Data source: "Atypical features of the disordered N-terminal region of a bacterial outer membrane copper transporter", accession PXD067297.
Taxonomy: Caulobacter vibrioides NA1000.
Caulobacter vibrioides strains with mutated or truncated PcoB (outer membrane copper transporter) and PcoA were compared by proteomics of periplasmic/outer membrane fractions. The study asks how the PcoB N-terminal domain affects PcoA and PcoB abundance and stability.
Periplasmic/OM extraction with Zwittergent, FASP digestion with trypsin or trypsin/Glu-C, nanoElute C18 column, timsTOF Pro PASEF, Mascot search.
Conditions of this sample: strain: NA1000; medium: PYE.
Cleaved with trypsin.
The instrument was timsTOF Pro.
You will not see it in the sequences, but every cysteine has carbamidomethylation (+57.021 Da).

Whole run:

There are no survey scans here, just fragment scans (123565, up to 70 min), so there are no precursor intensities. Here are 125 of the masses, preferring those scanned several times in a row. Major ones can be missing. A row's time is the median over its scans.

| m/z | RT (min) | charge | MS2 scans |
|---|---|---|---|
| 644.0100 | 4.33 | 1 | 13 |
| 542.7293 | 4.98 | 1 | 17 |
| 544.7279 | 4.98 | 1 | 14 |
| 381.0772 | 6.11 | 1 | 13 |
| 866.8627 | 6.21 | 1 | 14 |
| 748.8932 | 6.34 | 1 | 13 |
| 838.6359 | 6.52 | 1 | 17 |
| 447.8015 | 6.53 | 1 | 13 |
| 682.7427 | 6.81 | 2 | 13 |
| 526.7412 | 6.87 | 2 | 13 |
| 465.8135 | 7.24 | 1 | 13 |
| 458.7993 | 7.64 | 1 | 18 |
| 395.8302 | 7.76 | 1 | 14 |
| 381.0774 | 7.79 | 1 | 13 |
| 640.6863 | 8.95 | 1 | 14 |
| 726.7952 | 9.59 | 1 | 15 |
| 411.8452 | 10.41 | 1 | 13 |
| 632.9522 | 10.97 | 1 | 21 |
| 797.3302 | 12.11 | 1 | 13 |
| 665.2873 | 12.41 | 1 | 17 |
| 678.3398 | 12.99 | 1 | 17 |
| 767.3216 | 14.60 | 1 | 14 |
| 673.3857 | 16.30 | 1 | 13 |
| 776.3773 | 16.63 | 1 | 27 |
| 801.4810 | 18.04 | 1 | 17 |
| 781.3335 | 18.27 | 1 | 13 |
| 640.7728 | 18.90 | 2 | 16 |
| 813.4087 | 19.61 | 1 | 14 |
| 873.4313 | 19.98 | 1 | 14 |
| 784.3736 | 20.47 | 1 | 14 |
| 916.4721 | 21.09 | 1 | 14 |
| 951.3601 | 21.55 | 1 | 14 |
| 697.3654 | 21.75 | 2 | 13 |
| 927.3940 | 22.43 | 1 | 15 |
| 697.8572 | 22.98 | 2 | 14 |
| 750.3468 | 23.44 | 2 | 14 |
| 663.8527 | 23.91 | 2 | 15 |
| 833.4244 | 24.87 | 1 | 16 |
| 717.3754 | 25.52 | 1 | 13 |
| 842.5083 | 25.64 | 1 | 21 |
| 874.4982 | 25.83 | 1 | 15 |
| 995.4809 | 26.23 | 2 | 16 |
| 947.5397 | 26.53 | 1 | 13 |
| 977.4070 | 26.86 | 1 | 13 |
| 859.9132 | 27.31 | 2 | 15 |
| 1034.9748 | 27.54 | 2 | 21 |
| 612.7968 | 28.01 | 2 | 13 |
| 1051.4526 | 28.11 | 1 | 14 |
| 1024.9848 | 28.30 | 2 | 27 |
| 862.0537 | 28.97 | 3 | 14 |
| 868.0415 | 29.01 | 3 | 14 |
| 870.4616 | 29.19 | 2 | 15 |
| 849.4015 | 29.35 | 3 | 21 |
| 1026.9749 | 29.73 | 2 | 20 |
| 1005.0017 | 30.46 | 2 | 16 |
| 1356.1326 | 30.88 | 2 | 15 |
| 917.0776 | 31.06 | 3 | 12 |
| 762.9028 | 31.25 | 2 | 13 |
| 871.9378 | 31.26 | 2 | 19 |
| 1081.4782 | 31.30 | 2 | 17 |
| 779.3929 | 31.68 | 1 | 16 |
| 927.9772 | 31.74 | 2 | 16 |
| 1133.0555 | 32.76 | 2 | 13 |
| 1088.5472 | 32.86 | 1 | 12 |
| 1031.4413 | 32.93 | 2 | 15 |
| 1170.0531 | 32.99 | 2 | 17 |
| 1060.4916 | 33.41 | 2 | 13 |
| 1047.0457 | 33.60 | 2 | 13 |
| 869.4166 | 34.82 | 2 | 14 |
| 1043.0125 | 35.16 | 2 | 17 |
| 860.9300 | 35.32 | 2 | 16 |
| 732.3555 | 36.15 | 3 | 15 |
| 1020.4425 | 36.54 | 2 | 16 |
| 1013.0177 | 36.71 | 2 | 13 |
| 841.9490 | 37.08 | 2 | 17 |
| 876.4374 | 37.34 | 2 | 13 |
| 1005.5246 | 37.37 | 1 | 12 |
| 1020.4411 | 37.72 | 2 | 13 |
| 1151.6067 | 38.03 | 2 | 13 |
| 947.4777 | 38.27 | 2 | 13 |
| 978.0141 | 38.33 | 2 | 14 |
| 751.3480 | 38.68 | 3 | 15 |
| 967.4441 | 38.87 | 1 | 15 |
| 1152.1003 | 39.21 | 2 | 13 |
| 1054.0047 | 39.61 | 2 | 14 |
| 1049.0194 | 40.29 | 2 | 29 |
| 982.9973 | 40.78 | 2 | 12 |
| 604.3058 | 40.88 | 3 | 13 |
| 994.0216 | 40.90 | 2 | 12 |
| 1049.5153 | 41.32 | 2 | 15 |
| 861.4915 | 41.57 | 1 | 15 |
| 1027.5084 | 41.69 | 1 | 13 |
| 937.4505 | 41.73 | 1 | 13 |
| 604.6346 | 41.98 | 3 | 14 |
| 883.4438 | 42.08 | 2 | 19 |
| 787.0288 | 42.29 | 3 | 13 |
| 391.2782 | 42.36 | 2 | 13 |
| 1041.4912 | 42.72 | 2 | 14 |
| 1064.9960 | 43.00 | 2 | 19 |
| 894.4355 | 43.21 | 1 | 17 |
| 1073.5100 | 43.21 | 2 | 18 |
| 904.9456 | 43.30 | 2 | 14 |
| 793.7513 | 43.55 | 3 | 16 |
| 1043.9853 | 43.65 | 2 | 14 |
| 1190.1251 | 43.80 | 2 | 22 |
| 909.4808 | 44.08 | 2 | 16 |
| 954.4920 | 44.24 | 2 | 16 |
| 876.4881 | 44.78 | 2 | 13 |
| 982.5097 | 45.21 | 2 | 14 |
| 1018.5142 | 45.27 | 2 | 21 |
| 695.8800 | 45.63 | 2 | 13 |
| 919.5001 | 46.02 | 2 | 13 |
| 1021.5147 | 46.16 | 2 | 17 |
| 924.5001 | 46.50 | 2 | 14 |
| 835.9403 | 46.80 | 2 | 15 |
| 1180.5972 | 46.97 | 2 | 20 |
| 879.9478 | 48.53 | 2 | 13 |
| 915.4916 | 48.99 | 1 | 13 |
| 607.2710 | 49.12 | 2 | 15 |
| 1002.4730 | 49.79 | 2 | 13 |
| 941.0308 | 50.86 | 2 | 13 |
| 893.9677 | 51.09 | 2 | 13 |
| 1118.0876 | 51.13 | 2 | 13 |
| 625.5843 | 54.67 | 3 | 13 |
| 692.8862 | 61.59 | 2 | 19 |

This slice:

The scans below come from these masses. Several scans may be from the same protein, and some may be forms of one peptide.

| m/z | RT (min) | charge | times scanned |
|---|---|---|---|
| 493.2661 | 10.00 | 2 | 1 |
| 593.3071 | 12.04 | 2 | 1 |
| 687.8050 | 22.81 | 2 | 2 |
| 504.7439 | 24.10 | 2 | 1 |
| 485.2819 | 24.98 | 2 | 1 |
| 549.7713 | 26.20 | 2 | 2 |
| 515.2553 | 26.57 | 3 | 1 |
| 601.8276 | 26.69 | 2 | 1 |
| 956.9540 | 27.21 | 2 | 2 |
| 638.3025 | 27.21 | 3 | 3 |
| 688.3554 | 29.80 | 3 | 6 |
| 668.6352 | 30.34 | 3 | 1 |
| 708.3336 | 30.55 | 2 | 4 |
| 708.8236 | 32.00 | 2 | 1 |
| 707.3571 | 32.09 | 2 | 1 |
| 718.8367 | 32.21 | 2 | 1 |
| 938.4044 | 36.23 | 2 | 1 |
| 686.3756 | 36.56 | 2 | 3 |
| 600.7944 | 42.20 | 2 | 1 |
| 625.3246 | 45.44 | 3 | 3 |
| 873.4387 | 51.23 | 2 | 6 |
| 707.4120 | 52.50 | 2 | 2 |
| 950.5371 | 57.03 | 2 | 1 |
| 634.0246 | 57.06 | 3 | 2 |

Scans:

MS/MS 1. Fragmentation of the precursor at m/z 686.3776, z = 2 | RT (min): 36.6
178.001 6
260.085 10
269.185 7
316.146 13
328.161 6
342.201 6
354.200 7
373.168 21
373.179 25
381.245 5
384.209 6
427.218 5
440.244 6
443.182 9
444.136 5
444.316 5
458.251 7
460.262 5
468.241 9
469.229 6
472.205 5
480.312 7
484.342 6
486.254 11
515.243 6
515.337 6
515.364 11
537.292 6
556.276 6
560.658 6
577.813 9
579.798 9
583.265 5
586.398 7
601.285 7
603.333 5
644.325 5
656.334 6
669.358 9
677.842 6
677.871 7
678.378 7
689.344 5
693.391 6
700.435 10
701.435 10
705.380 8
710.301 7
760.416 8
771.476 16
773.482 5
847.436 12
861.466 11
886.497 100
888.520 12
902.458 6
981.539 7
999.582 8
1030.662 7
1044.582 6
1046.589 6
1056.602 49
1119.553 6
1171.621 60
ID: SLDGIDANAAILAK
Reliability: 0.99
Peak annotations:
y4 444.316
y5 515.364
y6 586.398
y7 700.435
y8 771.476
y9 886.497
y10 999.582
y11 1056.602
y12 1171.621
b3 316.146
b4 373.168
b5 486.254
b6 601.285
y12-NH3++ 577.813
b5-H2O 468.241
b6-H2O 583.265
p-NH3++ 677.871
internal ANAA 328.161
p-NH3++ isotope 678.378

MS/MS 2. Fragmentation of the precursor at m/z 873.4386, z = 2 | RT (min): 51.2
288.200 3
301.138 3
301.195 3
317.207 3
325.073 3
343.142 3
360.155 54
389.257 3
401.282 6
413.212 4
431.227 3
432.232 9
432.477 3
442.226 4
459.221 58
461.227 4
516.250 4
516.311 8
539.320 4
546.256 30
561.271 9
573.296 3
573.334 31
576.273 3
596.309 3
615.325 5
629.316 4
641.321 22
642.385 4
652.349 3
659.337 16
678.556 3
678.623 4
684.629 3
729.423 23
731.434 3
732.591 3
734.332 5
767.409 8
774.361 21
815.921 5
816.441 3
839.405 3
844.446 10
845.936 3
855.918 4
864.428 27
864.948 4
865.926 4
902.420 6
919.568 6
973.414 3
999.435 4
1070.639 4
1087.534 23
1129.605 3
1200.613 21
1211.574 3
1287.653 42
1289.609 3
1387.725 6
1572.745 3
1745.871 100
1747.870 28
ID: DPFVSLDQDGVGDLIR
Reliability: 0.99
Peak annotations:
y2 288.200
y3 401.282
y4 516.311
y5 573.334
y7 729.423
y8 844.446
y10 1087.534
y11 1200.613
y12 1287.653
y15++ 815.921
b3 360.155
b4 459.221
b5 546.256
b6 659.337
b7 774.361
b8 902.420
b6-H2O 641.321
b9-H2O 999.435
a4 431.227
p-H2O++ 864.428
p 1745.871

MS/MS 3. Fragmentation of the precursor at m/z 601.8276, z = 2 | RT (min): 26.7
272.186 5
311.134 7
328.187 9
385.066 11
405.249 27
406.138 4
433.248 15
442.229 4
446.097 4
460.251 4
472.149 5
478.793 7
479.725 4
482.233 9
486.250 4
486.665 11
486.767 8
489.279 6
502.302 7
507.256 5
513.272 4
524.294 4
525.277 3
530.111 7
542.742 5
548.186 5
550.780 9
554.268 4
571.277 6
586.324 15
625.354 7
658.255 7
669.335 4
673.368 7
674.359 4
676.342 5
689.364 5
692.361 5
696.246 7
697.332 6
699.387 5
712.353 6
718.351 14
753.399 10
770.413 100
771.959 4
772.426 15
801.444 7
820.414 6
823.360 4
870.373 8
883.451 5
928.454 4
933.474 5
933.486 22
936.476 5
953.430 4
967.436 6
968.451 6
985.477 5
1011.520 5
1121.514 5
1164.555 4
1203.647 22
ID: LGVYPSPGVSAR
Reliability: 0.85
Peak annotations:
y5 489.279
y6 586.324
y7 673.368
y8 770.413
y9 933.474
b4 433.248
b8-H2O 753.399
a4 405.249

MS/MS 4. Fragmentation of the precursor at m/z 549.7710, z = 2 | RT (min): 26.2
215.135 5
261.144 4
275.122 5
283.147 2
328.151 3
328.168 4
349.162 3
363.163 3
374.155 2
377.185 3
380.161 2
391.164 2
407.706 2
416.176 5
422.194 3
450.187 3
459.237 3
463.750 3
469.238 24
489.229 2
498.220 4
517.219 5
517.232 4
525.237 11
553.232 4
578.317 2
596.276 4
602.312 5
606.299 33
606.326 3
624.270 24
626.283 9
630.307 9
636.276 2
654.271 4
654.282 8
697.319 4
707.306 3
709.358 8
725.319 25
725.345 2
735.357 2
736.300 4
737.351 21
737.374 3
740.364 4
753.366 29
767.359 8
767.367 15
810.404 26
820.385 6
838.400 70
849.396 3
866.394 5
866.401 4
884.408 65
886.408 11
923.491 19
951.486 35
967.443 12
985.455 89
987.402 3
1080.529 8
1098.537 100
ID: ITMFHHAIE
Reliability: 0.99
Peak annotations:
y2 261.144
y4 469.238
y5 606.299
y6 753.366
y6++ 377.185
y7 884.408
y8 985.455
b5 630.307
b6 767.367
b7 838.400
b8 951.486
y6-H2O 735.357
y7-H2O 866.401
y8-H2O 967.443
b3-H2O 328.168
b7-H2O 820.385
a5 602.312
a7 810.404
a8 923.491
p 1098.537
internal HH 275.122
internal TMF 380.161
internal MFH 416.176
internal FHH 422.194
internal TMFH 517.219
internal MFHH 553.232

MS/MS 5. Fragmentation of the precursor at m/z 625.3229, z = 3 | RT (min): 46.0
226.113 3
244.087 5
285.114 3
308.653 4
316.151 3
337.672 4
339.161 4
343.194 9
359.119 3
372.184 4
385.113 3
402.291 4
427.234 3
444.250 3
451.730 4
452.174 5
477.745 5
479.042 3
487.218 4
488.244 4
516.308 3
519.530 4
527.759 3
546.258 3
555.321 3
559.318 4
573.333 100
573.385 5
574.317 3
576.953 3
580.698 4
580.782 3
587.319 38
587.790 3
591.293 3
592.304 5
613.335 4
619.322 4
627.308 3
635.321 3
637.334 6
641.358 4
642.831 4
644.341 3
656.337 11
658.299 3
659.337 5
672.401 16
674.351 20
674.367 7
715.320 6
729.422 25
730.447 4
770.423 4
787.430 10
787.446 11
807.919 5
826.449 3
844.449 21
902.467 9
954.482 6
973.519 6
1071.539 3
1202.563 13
Compared with scan 2, this peptide measures about 128.08 Da heavier. The peaks in common include that scan's y4, y5, y7 and y8. Shifted by that mass: that scan's b3 to 488.244 (b4 here), b4 to 587.319 (b5 here), b5 to 674.351 (b6 here), b6 to 787.430 (b7 here).
ID: KDPFVSLDQDGVGDLIR
Reliability: 0.99
Peak annotations:
y4 516.308
y5 573.333
y6 672.401
y7 729.422
y8 844.449
y12++ 644.341
b4 488.244
b5 587.319
b6 674.351
b6++ 337.672
b7 787.430
b8 902.467
b8++ 451.730
b11 1202.563
y5-H2O 555.321
y8-H2O 826.449
y9-H2O 954.482
y9-H2O++ 477.745
y11-NH3++ 592.304
y12-H2O++ 635.321
b6-H2O 656.337
b7-NH3 770.423
a5 559.318
p-H2O+++ 619.322
internal SLD 316.151
internal DQD 359.119
internal PFVSLD 659.337

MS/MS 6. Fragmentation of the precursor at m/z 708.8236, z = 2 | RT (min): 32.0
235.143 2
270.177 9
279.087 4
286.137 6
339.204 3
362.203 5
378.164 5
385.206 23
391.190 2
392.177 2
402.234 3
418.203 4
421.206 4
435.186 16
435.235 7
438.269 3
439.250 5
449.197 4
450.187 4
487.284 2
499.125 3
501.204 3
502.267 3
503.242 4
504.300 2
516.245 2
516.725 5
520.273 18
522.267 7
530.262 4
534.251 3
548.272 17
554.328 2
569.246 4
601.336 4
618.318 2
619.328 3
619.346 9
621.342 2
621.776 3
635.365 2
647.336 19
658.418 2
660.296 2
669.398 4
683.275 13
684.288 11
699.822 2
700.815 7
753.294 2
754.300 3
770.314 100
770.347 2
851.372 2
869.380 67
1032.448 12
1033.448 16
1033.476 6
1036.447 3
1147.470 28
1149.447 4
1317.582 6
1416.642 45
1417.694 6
ID: unassigned

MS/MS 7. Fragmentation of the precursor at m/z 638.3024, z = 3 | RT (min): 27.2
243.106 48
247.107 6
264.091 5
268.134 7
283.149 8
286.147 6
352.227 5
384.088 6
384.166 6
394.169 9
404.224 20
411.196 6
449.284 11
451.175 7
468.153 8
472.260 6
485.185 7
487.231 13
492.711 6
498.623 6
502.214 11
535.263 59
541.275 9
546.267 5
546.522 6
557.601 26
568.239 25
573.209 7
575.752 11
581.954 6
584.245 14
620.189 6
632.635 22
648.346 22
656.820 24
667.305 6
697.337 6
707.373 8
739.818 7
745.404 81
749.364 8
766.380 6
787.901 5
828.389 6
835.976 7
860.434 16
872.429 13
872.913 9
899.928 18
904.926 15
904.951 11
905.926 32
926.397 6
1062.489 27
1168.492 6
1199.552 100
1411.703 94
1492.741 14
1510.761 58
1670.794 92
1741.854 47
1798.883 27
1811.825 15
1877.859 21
ID: NGACVVIHSDDPIMTQR
Reliability: 0.99
Peak annotations:
y3 404.224
y4 535.263
y4++ 268.134
y5 648.346
y6 745.404
y7 860.434
y9 1062.489
y10 1199.552
y11++ 656.820
y12 1411.703
y13 1510.761
y14 1670.794
y14+++ 557.601
y15 1741.854
y16 1798.883
y16++ 899.928
b3 243.106
b5 502.214
b11 1168.492
y2-NH3 286.147
y13-H2O 1492.741
b5-NH3 485.185
b6-NH3 584.245
b7-NH3 697.337
b11-H2O++ 575.752
p-NH3+++ 632.635
internal VVIH 449.284
internal CVVI 472.260

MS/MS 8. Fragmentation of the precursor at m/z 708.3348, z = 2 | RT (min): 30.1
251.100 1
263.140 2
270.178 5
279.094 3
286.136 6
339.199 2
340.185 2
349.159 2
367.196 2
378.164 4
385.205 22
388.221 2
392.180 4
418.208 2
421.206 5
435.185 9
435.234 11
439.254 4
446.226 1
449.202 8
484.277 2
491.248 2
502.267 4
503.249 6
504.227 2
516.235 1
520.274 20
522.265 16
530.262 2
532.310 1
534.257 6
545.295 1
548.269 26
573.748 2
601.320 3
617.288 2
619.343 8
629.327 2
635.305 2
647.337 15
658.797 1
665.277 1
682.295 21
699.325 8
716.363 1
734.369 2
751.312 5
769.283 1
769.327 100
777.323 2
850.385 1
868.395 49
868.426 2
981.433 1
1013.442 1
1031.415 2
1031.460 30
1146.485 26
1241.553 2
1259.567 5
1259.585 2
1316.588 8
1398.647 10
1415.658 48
ID: VGLDYVSCSPYR
Reliability: 0.99
Peak annotations:
y3 435.234
y4 522.265
y5 682.295
y6 769.327
y7 868.395
y8 1031.460
y8++ 516.235
y9 1146.485
y9++ 573.748
y10 1259.567
y11 1316.588
y11++ 658.797
b3 270.178
b4 385.205
b5 548.269
b6 647.337
b7 734.369
b9 981.433
b11 1241.553
y3-NH3 418.208
y6-H2O 751.312
y7-H2O 850.385
y8-H2O 1013.442
b4-H2O 367.196
b5-H2O 530.262
b6-H2O 629.327
b7-H2O 716.363
a5 520.274
a6 619.343
p-H2O++ 699.325
p 1415.658
internal DY-CO 251.100
internal YV 263.140
internal DY 279.094
internal GLD 286.136
internal DYV 378.164
internal LDY 392.180
internal GLDY 449.202
internal LDYV 491.248

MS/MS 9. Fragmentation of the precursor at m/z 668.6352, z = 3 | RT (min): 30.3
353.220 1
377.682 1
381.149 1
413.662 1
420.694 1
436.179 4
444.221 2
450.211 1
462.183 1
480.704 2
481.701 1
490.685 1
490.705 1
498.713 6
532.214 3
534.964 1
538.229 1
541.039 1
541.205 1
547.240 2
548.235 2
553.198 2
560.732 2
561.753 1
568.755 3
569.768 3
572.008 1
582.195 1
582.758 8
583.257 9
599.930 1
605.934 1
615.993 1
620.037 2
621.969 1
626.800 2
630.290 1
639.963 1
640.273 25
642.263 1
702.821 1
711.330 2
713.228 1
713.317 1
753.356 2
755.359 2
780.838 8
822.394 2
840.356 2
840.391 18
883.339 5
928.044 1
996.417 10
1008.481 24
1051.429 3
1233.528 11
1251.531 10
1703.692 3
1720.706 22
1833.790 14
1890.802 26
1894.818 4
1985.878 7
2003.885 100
ID: LGICGEHGGDPASIGFCEK
Reliability: 0.99
Peak annotations:
y3 436.179
y4 583.257
y5 640.273
y6 753.356
y7 840.391
y7++ 420.694
y9 1008.481
y15++ 780.838
y16 1720.706
y17 1833.790
y18 1890.802
b4 444.221
b6 630.290
b10 996.417
b10++ 498.713
b11++ 547.240
b12++ 582.758
b13 1251.531
b15++ 711.330
y16-NH3 1703.692
b11-H2O++ 538.229
b13-H2O 1233.528
p 2003.885
internal GEHG 381.149

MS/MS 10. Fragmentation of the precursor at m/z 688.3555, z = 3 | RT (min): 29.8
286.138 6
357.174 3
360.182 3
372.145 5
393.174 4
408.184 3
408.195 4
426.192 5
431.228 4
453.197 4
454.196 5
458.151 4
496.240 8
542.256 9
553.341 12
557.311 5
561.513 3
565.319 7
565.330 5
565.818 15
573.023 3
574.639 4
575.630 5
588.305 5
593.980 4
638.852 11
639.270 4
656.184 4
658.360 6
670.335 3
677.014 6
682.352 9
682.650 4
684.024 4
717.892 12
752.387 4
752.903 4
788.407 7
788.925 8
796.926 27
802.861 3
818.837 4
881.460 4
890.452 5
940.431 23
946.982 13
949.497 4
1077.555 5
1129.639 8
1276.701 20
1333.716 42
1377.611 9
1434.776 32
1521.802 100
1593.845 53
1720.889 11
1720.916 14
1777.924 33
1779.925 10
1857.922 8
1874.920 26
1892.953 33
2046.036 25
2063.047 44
ID: GLDGQASTGFPSTYKPLPAR
Reliability: 0.99
Peak annotations:
y5 553.341
y10 1129.639
y10++ 565.319
y11 1276.701
y11++ 638.852
y12 1333.716
y13 1434.776
y13++ 717.892
y14 1521.802
y15++ 796.926
y16 1720.889
y17 1777.924
y18 1892.953
y18++ 946.982
b3 286.138
b6 542.256
y12-H2O++ 658.360
y14-H2O++ 752.387
y14-NH3++ 752.903
y15-NH3++ 788.407
y18-H2O 1874.920
b5-NH3 454.196
p-H2O+++ 682.352
p 2063.047
internal STGF 393.174

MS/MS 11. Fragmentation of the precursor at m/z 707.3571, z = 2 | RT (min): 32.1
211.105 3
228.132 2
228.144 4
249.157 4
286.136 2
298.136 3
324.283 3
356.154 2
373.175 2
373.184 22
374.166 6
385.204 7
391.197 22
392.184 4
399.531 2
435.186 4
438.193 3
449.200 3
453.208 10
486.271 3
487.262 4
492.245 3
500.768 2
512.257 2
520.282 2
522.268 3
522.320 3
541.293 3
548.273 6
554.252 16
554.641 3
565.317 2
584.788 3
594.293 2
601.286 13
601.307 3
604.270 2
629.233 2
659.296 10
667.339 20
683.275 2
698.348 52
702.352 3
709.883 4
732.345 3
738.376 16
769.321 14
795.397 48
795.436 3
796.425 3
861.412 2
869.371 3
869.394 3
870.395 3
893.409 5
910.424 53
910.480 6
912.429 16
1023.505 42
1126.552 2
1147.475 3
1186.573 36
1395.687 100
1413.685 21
ID: QVYIDGALTYDR
Reliability: 0.99
Peak annotations:
y3 453.208
y4 554.252
y5 667.339
y6 738.376
y7 795.397
y8 910.424
y9 1023.505
y9++ 512.257
y10 1186.573
b2 228.132
b3 391.197
y10-H2O++ 584.788
b2-NH3 211.105
b3-H2O 373.184
b3-NH3 374.166
b4-H2O 486.271
b6-NH3 659.296
p-H2O++ 698.348
internal IDG 286.136
internal YID 392.184
internal YIDG 449.200

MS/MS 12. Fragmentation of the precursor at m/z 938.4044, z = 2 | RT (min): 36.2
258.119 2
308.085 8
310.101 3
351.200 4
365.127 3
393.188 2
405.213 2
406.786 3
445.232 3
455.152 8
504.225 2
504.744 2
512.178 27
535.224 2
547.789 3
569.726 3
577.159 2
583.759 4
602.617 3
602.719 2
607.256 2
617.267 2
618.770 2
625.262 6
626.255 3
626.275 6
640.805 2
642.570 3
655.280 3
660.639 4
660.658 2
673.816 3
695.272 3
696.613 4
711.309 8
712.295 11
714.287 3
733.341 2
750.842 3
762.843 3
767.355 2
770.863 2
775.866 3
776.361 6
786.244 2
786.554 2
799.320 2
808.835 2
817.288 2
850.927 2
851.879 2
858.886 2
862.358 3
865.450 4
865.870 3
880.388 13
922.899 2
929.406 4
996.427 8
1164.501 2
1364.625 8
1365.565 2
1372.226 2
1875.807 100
Compared with scan 9, this peptide measures about 128.09 Da lighter. Shared peaks include scan 9's b10. Moved by the same mass: scan 9's y3 to 308.085 (y2 here), y5 to 512.178 (y4 here), y6 to 625.262 (y5 here), y7 to 712.295 (y6 here), y9 to 880.388 (y8 here).
ID: LGICGEHGGDPASIGFCE
Reliability: 0.90
Peak annotations:
y2 308.085
y3 455.152
y4 512.178
y5 625.262
y6 712.295
y8 880.388
b7 767.355
b10 996.427
b12 1164.501
b13++ 626.275
b14 1364.625
y5-H2O 607.256
b13-H2O++ 617.267
b14-H2O++ 673.816
b16-H2O++ 775.866
p-H2O++ 929.406
internal GFC 365.127
internal SIGF 405.213

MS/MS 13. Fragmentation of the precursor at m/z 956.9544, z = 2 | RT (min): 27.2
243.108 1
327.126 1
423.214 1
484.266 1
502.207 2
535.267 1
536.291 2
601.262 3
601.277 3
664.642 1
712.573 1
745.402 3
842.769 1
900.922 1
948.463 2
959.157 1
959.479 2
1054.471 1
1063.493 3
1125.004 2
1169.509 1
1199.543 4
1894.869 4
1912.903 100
Same neutral mass as scan 7, in a different charge state and at about the same time. Shared peaks include that scan's b3, b5, y4, y6 and y10.
ID: NGACVVIHSDDPIMTQR
Reliability: 0.90
Peak annotations:
y4 535.267
y6 745.402
y10 1199.543
b3 243.108
b5 502.207
b6 601.277
p 1912.903

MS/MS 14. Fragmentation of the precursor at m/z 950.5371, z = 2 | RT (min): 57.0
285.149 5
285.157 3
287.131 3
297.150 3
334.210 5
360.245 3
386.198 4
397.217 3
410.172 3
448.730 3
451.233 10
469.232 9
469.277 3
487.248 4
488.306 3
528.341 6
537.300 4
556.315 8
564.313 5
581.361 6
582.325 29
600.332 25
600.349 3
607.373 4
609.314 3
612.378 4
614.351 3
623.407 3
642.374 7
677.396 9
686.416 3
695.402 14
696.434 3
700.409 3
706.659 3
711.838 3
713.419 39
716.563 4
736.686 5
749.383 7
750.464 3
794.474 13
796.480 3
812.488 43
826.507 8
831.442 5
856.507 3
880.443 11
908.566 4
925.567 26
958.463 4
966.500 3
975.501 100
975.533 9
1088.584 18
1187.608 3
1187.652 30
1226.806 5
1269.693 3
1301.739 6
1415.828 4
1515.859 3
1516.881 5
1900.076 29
ID: AGGVTTLLVLPGSANLFGGR
Reliability: 0.90
Peak annotations:
y10 975.501
y11 1088.584
y12 1187.652
b4 285.157
b5 386.198
b6 487.248
b7 600.332
b8 713.419
b9 812.488
b10 925.567
y10-NH3 958.463
b6-H2O 469.232
b7-H2O 582.325
b8-H2O 695.402
b9-H2O 794.474
p 1900.076

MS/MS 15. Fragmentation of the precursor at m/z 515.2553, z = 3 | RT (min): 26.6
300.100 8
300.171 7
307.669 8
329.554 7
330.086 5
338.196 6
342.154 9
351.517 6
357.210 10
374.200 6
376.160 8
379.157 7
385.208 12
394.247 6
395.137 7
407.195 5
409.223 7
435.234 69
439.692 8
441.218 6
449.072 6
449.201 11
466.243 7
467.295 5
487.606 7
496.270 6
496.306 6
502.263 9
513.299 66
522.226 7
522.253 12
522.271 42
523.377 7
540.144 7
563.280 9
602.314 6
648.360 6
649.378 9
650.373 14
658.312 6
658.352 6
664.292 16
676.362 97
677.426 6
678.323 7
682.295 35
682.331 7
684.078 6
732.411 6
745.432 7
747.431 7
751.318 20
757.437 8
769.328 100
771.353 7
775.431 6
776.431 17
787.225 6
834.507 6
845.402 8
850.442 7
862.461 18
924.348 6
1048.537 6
Relative to scan 8, this peptide measures about 128.09 Da heavier. Recurring here: that scan's y3, y4, y5 and y6. Moved by the same mass: scan 8's b4 to 513.299 (b5 here), b5 to 676.362 (b6 here), b6 to 775.431 (b7 here), b7 to 862.461 (b8 here).
ID: KVGLDYVSCSPYR
Reliability: 0.99
Peak annotations:
y3 435.234
y4 522.271
y5 682.295
y6 769.328
b5 513.299
b6 676.362
b7 775.431
b8 862.461
y5-H2O 664.292
y6-H2O 751.318
y6-H2O++ 376.160
b5-NH3 496.270
b6-H2O 658.352
internal VGLD 385.208
internal GLDY 449.201

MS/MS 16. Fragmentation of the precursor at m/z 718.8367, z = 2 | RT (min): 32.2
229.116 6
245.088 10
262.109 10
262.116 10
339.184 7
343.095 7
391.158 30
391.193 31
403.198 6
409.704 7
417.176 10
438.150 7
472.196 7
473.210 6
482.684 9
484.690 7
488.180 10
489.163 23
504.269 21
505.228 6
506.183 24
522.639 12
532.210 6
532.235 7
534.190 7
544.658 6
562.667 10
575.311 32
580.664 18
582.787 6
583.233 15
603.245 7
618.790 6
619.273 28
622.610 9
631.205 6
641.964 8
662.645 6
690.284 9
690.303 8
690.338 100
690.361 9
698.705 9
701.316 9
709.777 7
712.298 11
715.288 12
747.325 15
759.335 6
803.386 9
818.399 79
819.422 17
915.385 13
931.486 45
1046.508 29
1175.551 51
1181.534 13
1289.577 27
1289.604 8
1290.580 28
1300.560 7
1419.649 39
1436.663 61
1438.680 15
ID: FNEDLQDALSER
Reliability: 0.99
Peak annotations:
y3 391.193
y4 504.269
y5 575.311
y6 690.338
y7 818.399
y7++ 409.704
y8 931.486
y9 1046.508
y10 1175.551
y11 1289.604
b2 262.116
b3 391.158
b4 506.183
b5 619.273
b6 747.325
b2-NH3 245.088
b4-H2O 488.180
b4-NH3 489.163
b8-H2O 915.385
p 1436.663
internal DL 229.116

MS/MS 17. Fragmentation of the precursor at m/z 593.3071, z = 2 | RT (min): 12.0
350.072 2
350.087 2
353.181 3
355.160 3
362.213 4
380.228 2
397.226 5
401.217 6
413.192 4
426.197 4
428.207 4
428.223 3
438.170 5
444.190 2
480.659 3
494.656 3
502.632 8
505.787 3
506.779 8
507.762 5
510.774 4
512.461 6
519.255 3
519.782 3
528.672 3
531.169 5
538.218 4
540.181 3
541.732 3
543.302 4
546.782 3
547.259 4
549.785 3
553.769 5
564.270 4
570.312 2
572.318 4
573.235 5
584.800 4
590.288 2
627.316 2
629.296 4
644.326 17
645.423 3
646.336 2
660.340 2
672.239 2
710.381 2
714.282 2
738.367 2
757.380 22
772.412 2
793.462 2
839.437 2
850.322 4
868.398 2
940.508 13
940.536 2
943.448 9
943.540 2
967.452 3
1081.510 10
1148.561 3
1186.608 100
ID: SSAPAKPAEKAE
Reliability: 0.85
Peak annotations:
y6 644.326
y7 772.412
y9 940.508
y11++ 549.785
b8 710.381
b9 839.437
b11++ 519.782
b11-H2O++ 510.774
p-NH3++ 584.800

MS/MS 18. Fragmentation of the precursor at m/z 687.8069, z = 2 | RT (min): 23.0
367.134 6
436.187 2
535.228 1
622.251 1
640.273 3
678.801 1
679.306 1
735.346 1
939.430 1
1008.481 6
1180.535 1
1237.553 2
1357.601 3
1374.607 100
Compared with scan 9, this peptide measures about 629.28 Da lighter. Recurring here: that scan's y3, y5 and y9. Moved by the same mass: that scan's b10 to 367.134 (b4 here), b13 to 622.251 (b7 here).
ID: HGGDPASIGFCEK
Reliability: 0.99
Peak annotations:
y3 436.187
y5 640.273
y9 1008.481
y11 1180.535
y12 1237.553
b4 367.134
b6 535.228
b7 622.251
b8 735.346
b10 939.430
p-H2O++ 678.801
p-NH3++ 679.306
p 1374.607

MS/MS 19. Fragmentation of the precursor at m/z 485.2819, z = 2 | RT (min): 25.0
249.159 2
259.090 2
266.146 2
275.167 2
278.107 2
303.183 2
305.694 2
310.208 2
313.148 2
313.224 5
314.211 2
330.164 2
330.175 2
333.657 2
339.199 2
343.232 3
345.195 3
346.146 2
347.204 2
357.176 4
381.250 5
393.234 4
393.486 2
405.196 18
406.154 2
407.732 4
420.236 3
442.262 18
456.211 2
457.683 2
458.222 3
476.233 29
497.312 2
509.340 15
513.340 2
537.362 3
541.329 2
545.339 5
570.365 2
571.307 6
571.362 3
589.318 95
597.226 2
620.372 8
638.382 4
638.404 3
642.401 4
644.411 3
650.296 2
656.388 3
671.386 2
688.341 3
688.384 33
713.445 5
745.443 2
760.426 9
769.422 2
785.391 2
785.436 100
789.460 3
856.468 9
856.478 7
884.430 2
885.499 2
ID: LAPVLAKEE
Reliability: 0.99
Peak annotations:
y3 405.196
y4 476.233
y5 589.318
y6 688.384
y7 785.436
y8 856.478
b4 381.250
y2-H2O 259.090
y4-H2O 458.222
y5-H2O 571.307
internal LAK 313.224
internal LAKE 442.262
internal PVLAK 509.340
internal PVLAKE 638.382

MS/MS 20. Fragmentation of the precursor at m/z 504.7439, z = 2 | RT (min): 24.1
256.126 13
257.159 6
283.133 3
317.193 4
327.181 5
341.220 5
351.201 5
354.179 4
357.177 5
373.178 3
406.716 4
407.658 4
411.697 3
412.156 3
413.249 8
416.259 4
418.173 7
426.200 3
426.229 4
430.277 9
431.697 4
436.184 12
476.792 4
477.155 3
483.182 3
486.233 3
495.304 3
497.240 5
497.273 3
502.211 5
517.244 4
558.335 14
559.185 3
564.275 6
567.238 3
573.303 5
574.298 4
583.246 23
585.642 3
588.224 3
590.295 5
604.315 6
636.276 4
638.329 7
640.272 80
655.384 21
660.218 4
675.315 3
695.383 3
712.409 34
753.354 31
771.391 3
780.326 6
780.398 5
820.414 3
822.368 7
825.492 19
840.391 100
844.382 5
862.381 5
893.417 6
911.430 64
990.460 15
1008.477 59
Against scan 18, the neutral mass is about 366.13 Da lighter. Shared peaks include scan 18's y3 and y5. Moved by the same mass: that scan's b7 to 256.126 (b3 here), b10 to 573.303 (b6 here).
ID: PASIGFCEK
Reliability: 0.99
Peak annotations:
y3 436.184
y4 583.246
y5 640.272
y6 753.354
y7 840.391
y8 911.430
b3 256.126
b5 426.229
b6 573.303
b8 862.381
y3-H2O 418.173
y7-H2O 822.368
y7-H2O++ 411.697
y8-H2O 893.417
b4-H2O 351.201
b8-H2O 844.382
p 1008.477

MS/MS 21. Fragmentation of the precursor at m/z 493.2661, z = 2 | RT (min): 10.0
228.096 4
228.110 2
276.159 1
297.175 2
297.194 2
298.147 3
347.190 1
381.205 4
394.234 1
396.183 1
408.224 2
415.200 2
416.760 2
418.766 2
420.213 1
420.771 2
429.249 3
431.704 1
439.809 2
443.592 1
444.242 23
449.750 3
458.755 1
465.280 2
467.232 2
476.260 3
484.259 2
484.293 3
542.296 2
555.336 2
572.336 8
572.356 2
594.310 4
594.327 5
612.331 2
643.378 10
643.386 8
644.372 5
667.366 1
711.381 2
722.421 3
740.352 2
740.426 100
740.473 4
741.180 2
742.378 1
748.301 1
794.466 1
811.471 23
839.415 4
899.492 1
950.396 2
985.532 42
Relative to scan 17, the neutral mass is about 200.08 Da lighter. Moved by the same mass, divided by the ion's charge: scan 17's y6 to 444.242 (y4 here), y7 to 572.336 (y5 here), y9 to 740.426 (y7 here), y11++ to 449.750 (y9++ here).
ID: SSAPAKPAEK
Reliability: 0.99
Peak annotations:
y3 347.190
y4 444.242
y5 572.336
y6 643.378
y7 740.426
y8 811.471
y9++ 449.750
b6 542.296
b9 839.415
b9++ 420.213
y7-H2O 722.421
b3-H2O 228.096
b5-H2O 396.183
p-H2O++ 484.259
internal PAKPA 465.280

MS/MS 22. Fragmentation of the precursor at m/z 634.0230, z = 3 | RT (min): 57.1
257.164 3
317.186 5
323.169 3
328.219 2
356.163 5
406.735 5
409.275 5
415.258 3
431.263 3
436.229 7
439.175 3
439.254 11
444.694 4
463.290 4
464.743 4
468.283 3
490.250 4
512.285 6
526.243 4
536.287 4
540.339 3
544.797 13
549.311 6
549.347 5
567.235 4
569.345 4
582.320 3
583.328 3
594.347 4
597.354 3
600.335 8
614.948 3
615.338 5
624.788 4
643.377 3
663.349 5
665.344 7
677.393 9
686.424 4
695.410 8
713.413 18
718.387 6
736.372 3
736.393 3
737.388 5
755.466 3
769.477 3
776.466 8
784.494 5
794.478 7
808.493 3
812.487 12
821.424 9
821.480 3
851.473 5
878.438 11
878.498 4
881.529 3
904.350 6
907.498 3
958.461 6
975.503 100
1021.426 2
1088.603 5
The same neutral mass as scan 14, in a different charge state and at about the same time. Shared peaks include scan 14's b7, b8, b9, y10 and y11.
ID: AGGVTTLLVLPGSANLFGGR
Reliability: 0.90
Peak annotations:
y4 436.229
y5 549.311
y6 663.349
y8 821.424
y9 878.438
y10 975.503
y11 1088.603
y11++ 544.797
b7 600.335
b8 713.413
b9 812.487
y10-NH3 958.461
y11-NH3++ 536.287
b7-H2O 582.320
b8-H2O 695.410
b9-H2O 794.478
a9 784.494

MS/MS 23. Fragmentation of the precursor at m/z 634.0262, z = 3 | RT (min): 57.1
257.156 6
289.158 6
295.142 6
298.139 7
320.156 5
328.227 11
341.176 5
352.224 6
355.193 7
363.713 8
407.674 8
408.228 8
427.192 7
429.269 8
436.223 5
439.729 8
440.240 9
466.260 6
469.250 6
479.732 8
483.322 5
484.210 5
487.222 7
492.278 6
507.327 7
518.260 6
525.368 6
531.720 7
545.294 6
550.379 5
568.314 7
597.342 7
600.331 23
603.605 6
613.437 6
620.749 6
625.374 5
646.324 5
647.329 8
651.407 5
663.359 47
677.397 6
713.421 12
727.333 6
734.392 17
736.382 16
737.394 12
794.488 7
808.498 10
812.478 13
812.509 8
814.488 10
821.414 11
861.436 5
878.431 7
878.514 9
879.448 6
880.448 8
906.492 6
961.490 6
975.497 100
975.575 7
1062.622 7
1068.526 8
Same neutral mass as scan 14, at another charge and at about the same time. The peaks in common include scan 14's b7, b8, b9 and y10.
ID: AGGVTTLLVLPGSANLFGGR
Reliability: 0.99
Peak annotations:
y3 289.158
y4 436.223
y6 663.359
y7 734.392
y8 821.414
y9 878.431
y9++ 439.729
y10 975.497
b7 600.331
b8 713.421
b9 812.478
y6-NH3 646.324
y9-NH3 861.436
y10-NH3++ 479.732
y19-NH3++ 906.492
b9-H2O 794.488
internal LPGS 355.193
internal PGSAN 427.192
internal TTLL 429.269

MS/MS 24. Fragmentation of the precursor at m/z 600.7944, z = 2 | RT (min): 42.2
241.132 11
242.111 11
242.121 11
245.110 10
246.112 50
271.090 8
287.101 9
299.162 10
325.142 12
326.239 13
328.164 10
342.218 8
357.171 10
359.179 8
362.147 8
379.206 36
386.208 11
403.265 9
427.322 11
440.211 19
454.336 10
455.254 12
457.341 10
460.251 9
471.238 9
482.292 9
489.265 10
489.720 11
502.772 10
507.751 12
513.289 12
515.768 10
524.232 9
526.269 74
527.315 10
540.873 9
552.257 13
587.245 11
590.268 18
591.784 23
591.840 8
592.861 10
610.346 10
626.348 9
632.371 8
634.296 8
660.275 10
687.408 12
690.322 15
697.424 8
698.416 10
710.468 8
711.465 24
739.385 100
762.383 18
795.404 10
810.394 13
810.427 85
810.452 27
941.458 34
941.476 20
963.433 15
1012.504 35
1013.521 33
ID: STAMANVFGFR
Reliability: 0.99
Peak annotations:
y3 379.206
y4 526.269
y6 739.385
y7 810.427
y8 941.458
y8++ 471.238
y9 1012.504
b3-H2O 242.111
p-H2O++ 591.784

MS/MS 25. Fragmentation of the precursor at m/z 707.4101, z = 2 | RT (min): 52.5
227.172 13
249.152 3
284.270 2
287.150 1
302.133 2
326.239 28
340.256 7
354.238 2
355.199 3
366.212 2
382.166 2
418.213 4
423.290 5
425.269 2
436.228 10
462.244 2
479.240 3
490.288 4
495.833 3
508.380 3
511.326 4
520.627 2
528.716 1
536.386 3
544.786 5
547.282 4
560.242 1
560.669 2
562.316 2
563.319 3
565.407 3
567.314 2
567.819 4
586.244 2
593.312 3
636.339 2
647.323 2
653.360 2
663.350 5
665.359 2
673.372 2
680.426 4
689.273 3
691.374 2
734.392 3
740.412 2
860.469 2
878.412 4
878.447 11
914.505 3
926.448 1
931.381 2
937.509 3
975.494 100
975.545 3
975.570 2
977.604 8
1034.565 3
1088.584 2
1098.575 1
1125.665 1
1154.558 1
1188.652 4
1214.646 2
Compared with scan 22, the neutral mass is about 486.24 Da lighter. The peaks in common include that scan's y4, y6, y9, y10, y11 and y11++. Moved by the same mass: that scan's b8 to 227.172 (b2 here), b9 to 326.239 (b3 here).
ID: LLVLPGSANLFGGR
Reliability: 0.99
Peak annotations:
y4 436.228
y6 663.350
y7 734.392
y9 878.447
y10 975.494
y11 1088.584
y11++ 544.786
b2 227.172
b3 326.239
b5 536.386
b7 680.426
b11 1125.665
y10-H2O++ 479.240
a5 508.380
internal LVLP 423.290

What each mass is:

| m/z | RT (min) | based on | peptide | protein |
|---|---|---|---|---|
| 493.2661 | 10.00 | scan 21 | SSAPAKPAEK | Imidazolonepropionase related amidohydrolase (A0A0H3C824) |
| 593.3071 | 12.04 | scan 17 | SSAPAKPAEKAE | Imidazolonepropionase related amidohydrolase (A0A0H3C824) |
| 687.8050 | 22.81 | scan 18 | HGGDPASIGFCEK | Pyruvate, phosphate dikinase (A0A0H3C7L8) |
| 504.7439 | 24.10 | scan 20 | PASIGFCEK | Pyruvate, phosphate dikinase (A0A0H3C7L8) |
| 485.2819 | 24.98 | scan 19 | LAPVLAKEE | Imidazolonepropionase related amidohydrolase (A0A0H3C824) |
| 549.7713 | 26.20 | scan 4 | ITMFHHAIE | Imidazolonepropionase related amidohydrolase (A0A0H3C824) |
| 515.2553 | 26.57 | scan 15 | KVGLDYVSCSPYR | Pyruvate, phosphate dikinase (A0A0H3C7L8) |
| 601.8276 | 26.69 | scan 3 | LGVYPSPGVSAR | Imidazolonepropionase related amidohydrolase (A0A0H3C824) |
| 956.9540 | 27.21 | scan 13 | NGACVVIHSDDPIMTQR | Imidazolonepropionase related amidohydrolase (A0A0H3C824) |
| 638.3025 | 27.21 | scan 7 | NGACVVIHSDDPIMTQR | Imidazolonepropionase related amidohydrolase (A0A0H3C824) |
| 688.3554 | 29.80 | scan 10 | GLDGQASTGFPSTYKPLPAR | Imidazolonepropionase related amidohydrolase (A0A0H3C824) |
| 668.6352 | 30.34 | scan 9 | LGICGEHGGDPASIGFCEK | Pyruvate, phosphate dikinase (A0A0H3C7L8) |
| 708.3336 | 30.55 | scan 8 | VGLDYVSCSPYR | Pyruvate, phosphate dikinase (A0A0H3C7L8) |
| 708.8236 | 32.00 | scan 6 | not assigned | - |
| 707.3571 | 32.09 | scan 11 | QVYIDGALTYDR | Imidazolonepropionase related amidohydrolase (A0A0H3C824) |
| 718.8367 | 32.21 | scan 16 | FNEDLQDALSER | UrcA family protein (A0A0H3C7I4) |
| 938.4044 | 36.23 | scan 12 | LGICGEHGGDPASIGFCE | Pyruvate, phosphate dikinase (A0A0H3C7L8) |
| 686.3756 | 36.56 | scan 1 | SLDGIDANAAILAK | Imidazolonepropionase related amidohydrolase (A0A0H3C824) |
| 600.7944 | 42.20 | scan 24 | STAMANVFGFR | Imidazolonepropionase related amidohydrolase (A0A0H3C824) |
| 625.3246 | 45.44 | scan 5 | KDPFVSLDQDGVGDLIR | Pyruvate, phosphate dikinase (A0A0H3C7L8) |
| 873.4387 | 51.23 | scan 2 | DPFVSLDQDGVGDLIR | Pyruvate, phosphate dikinase (A0A0H3C7L8) |
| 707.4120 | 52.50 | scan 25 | LLVLPGSANLFGGR | Imidazolonepropionase related amidohydrolase (A0A0H3C824) |
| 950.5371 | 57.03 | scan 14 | AGGVTTLLVLPGSANLFGGR | Imidazolonepropionase related amidohydrolase (A0A0H3C824) |
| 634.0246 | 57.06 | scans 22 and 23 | AGGVTTLLVLPGSANLFGGR | Imidazolonepropionase related amidohydrolase (A0A0H3C824) |

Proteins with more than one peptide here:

- Scans 1, 3, 4, 7, 10, 11, 13, 14, 17, 19, 21, 22, 23, 24 and 25: 12 peptides of Imidazolonepropionase related amidohydrolase (CCNA_02050, A0A0H3C824). These scans cover residues 32-43, 50-69, 133-144, 176-195, 239-249, 321-329, 333-341, 357-387 and 456-467 of its 489 residues.
- Scans 2, 5, 8, 9, 12, 15, 18 and 20: 8 peptides of Pyruvate, phosphate dikinase (CCNA_01538, A0A0H3C7L8). These scans cover residues 817-833 and 848-878 of its 896 residues.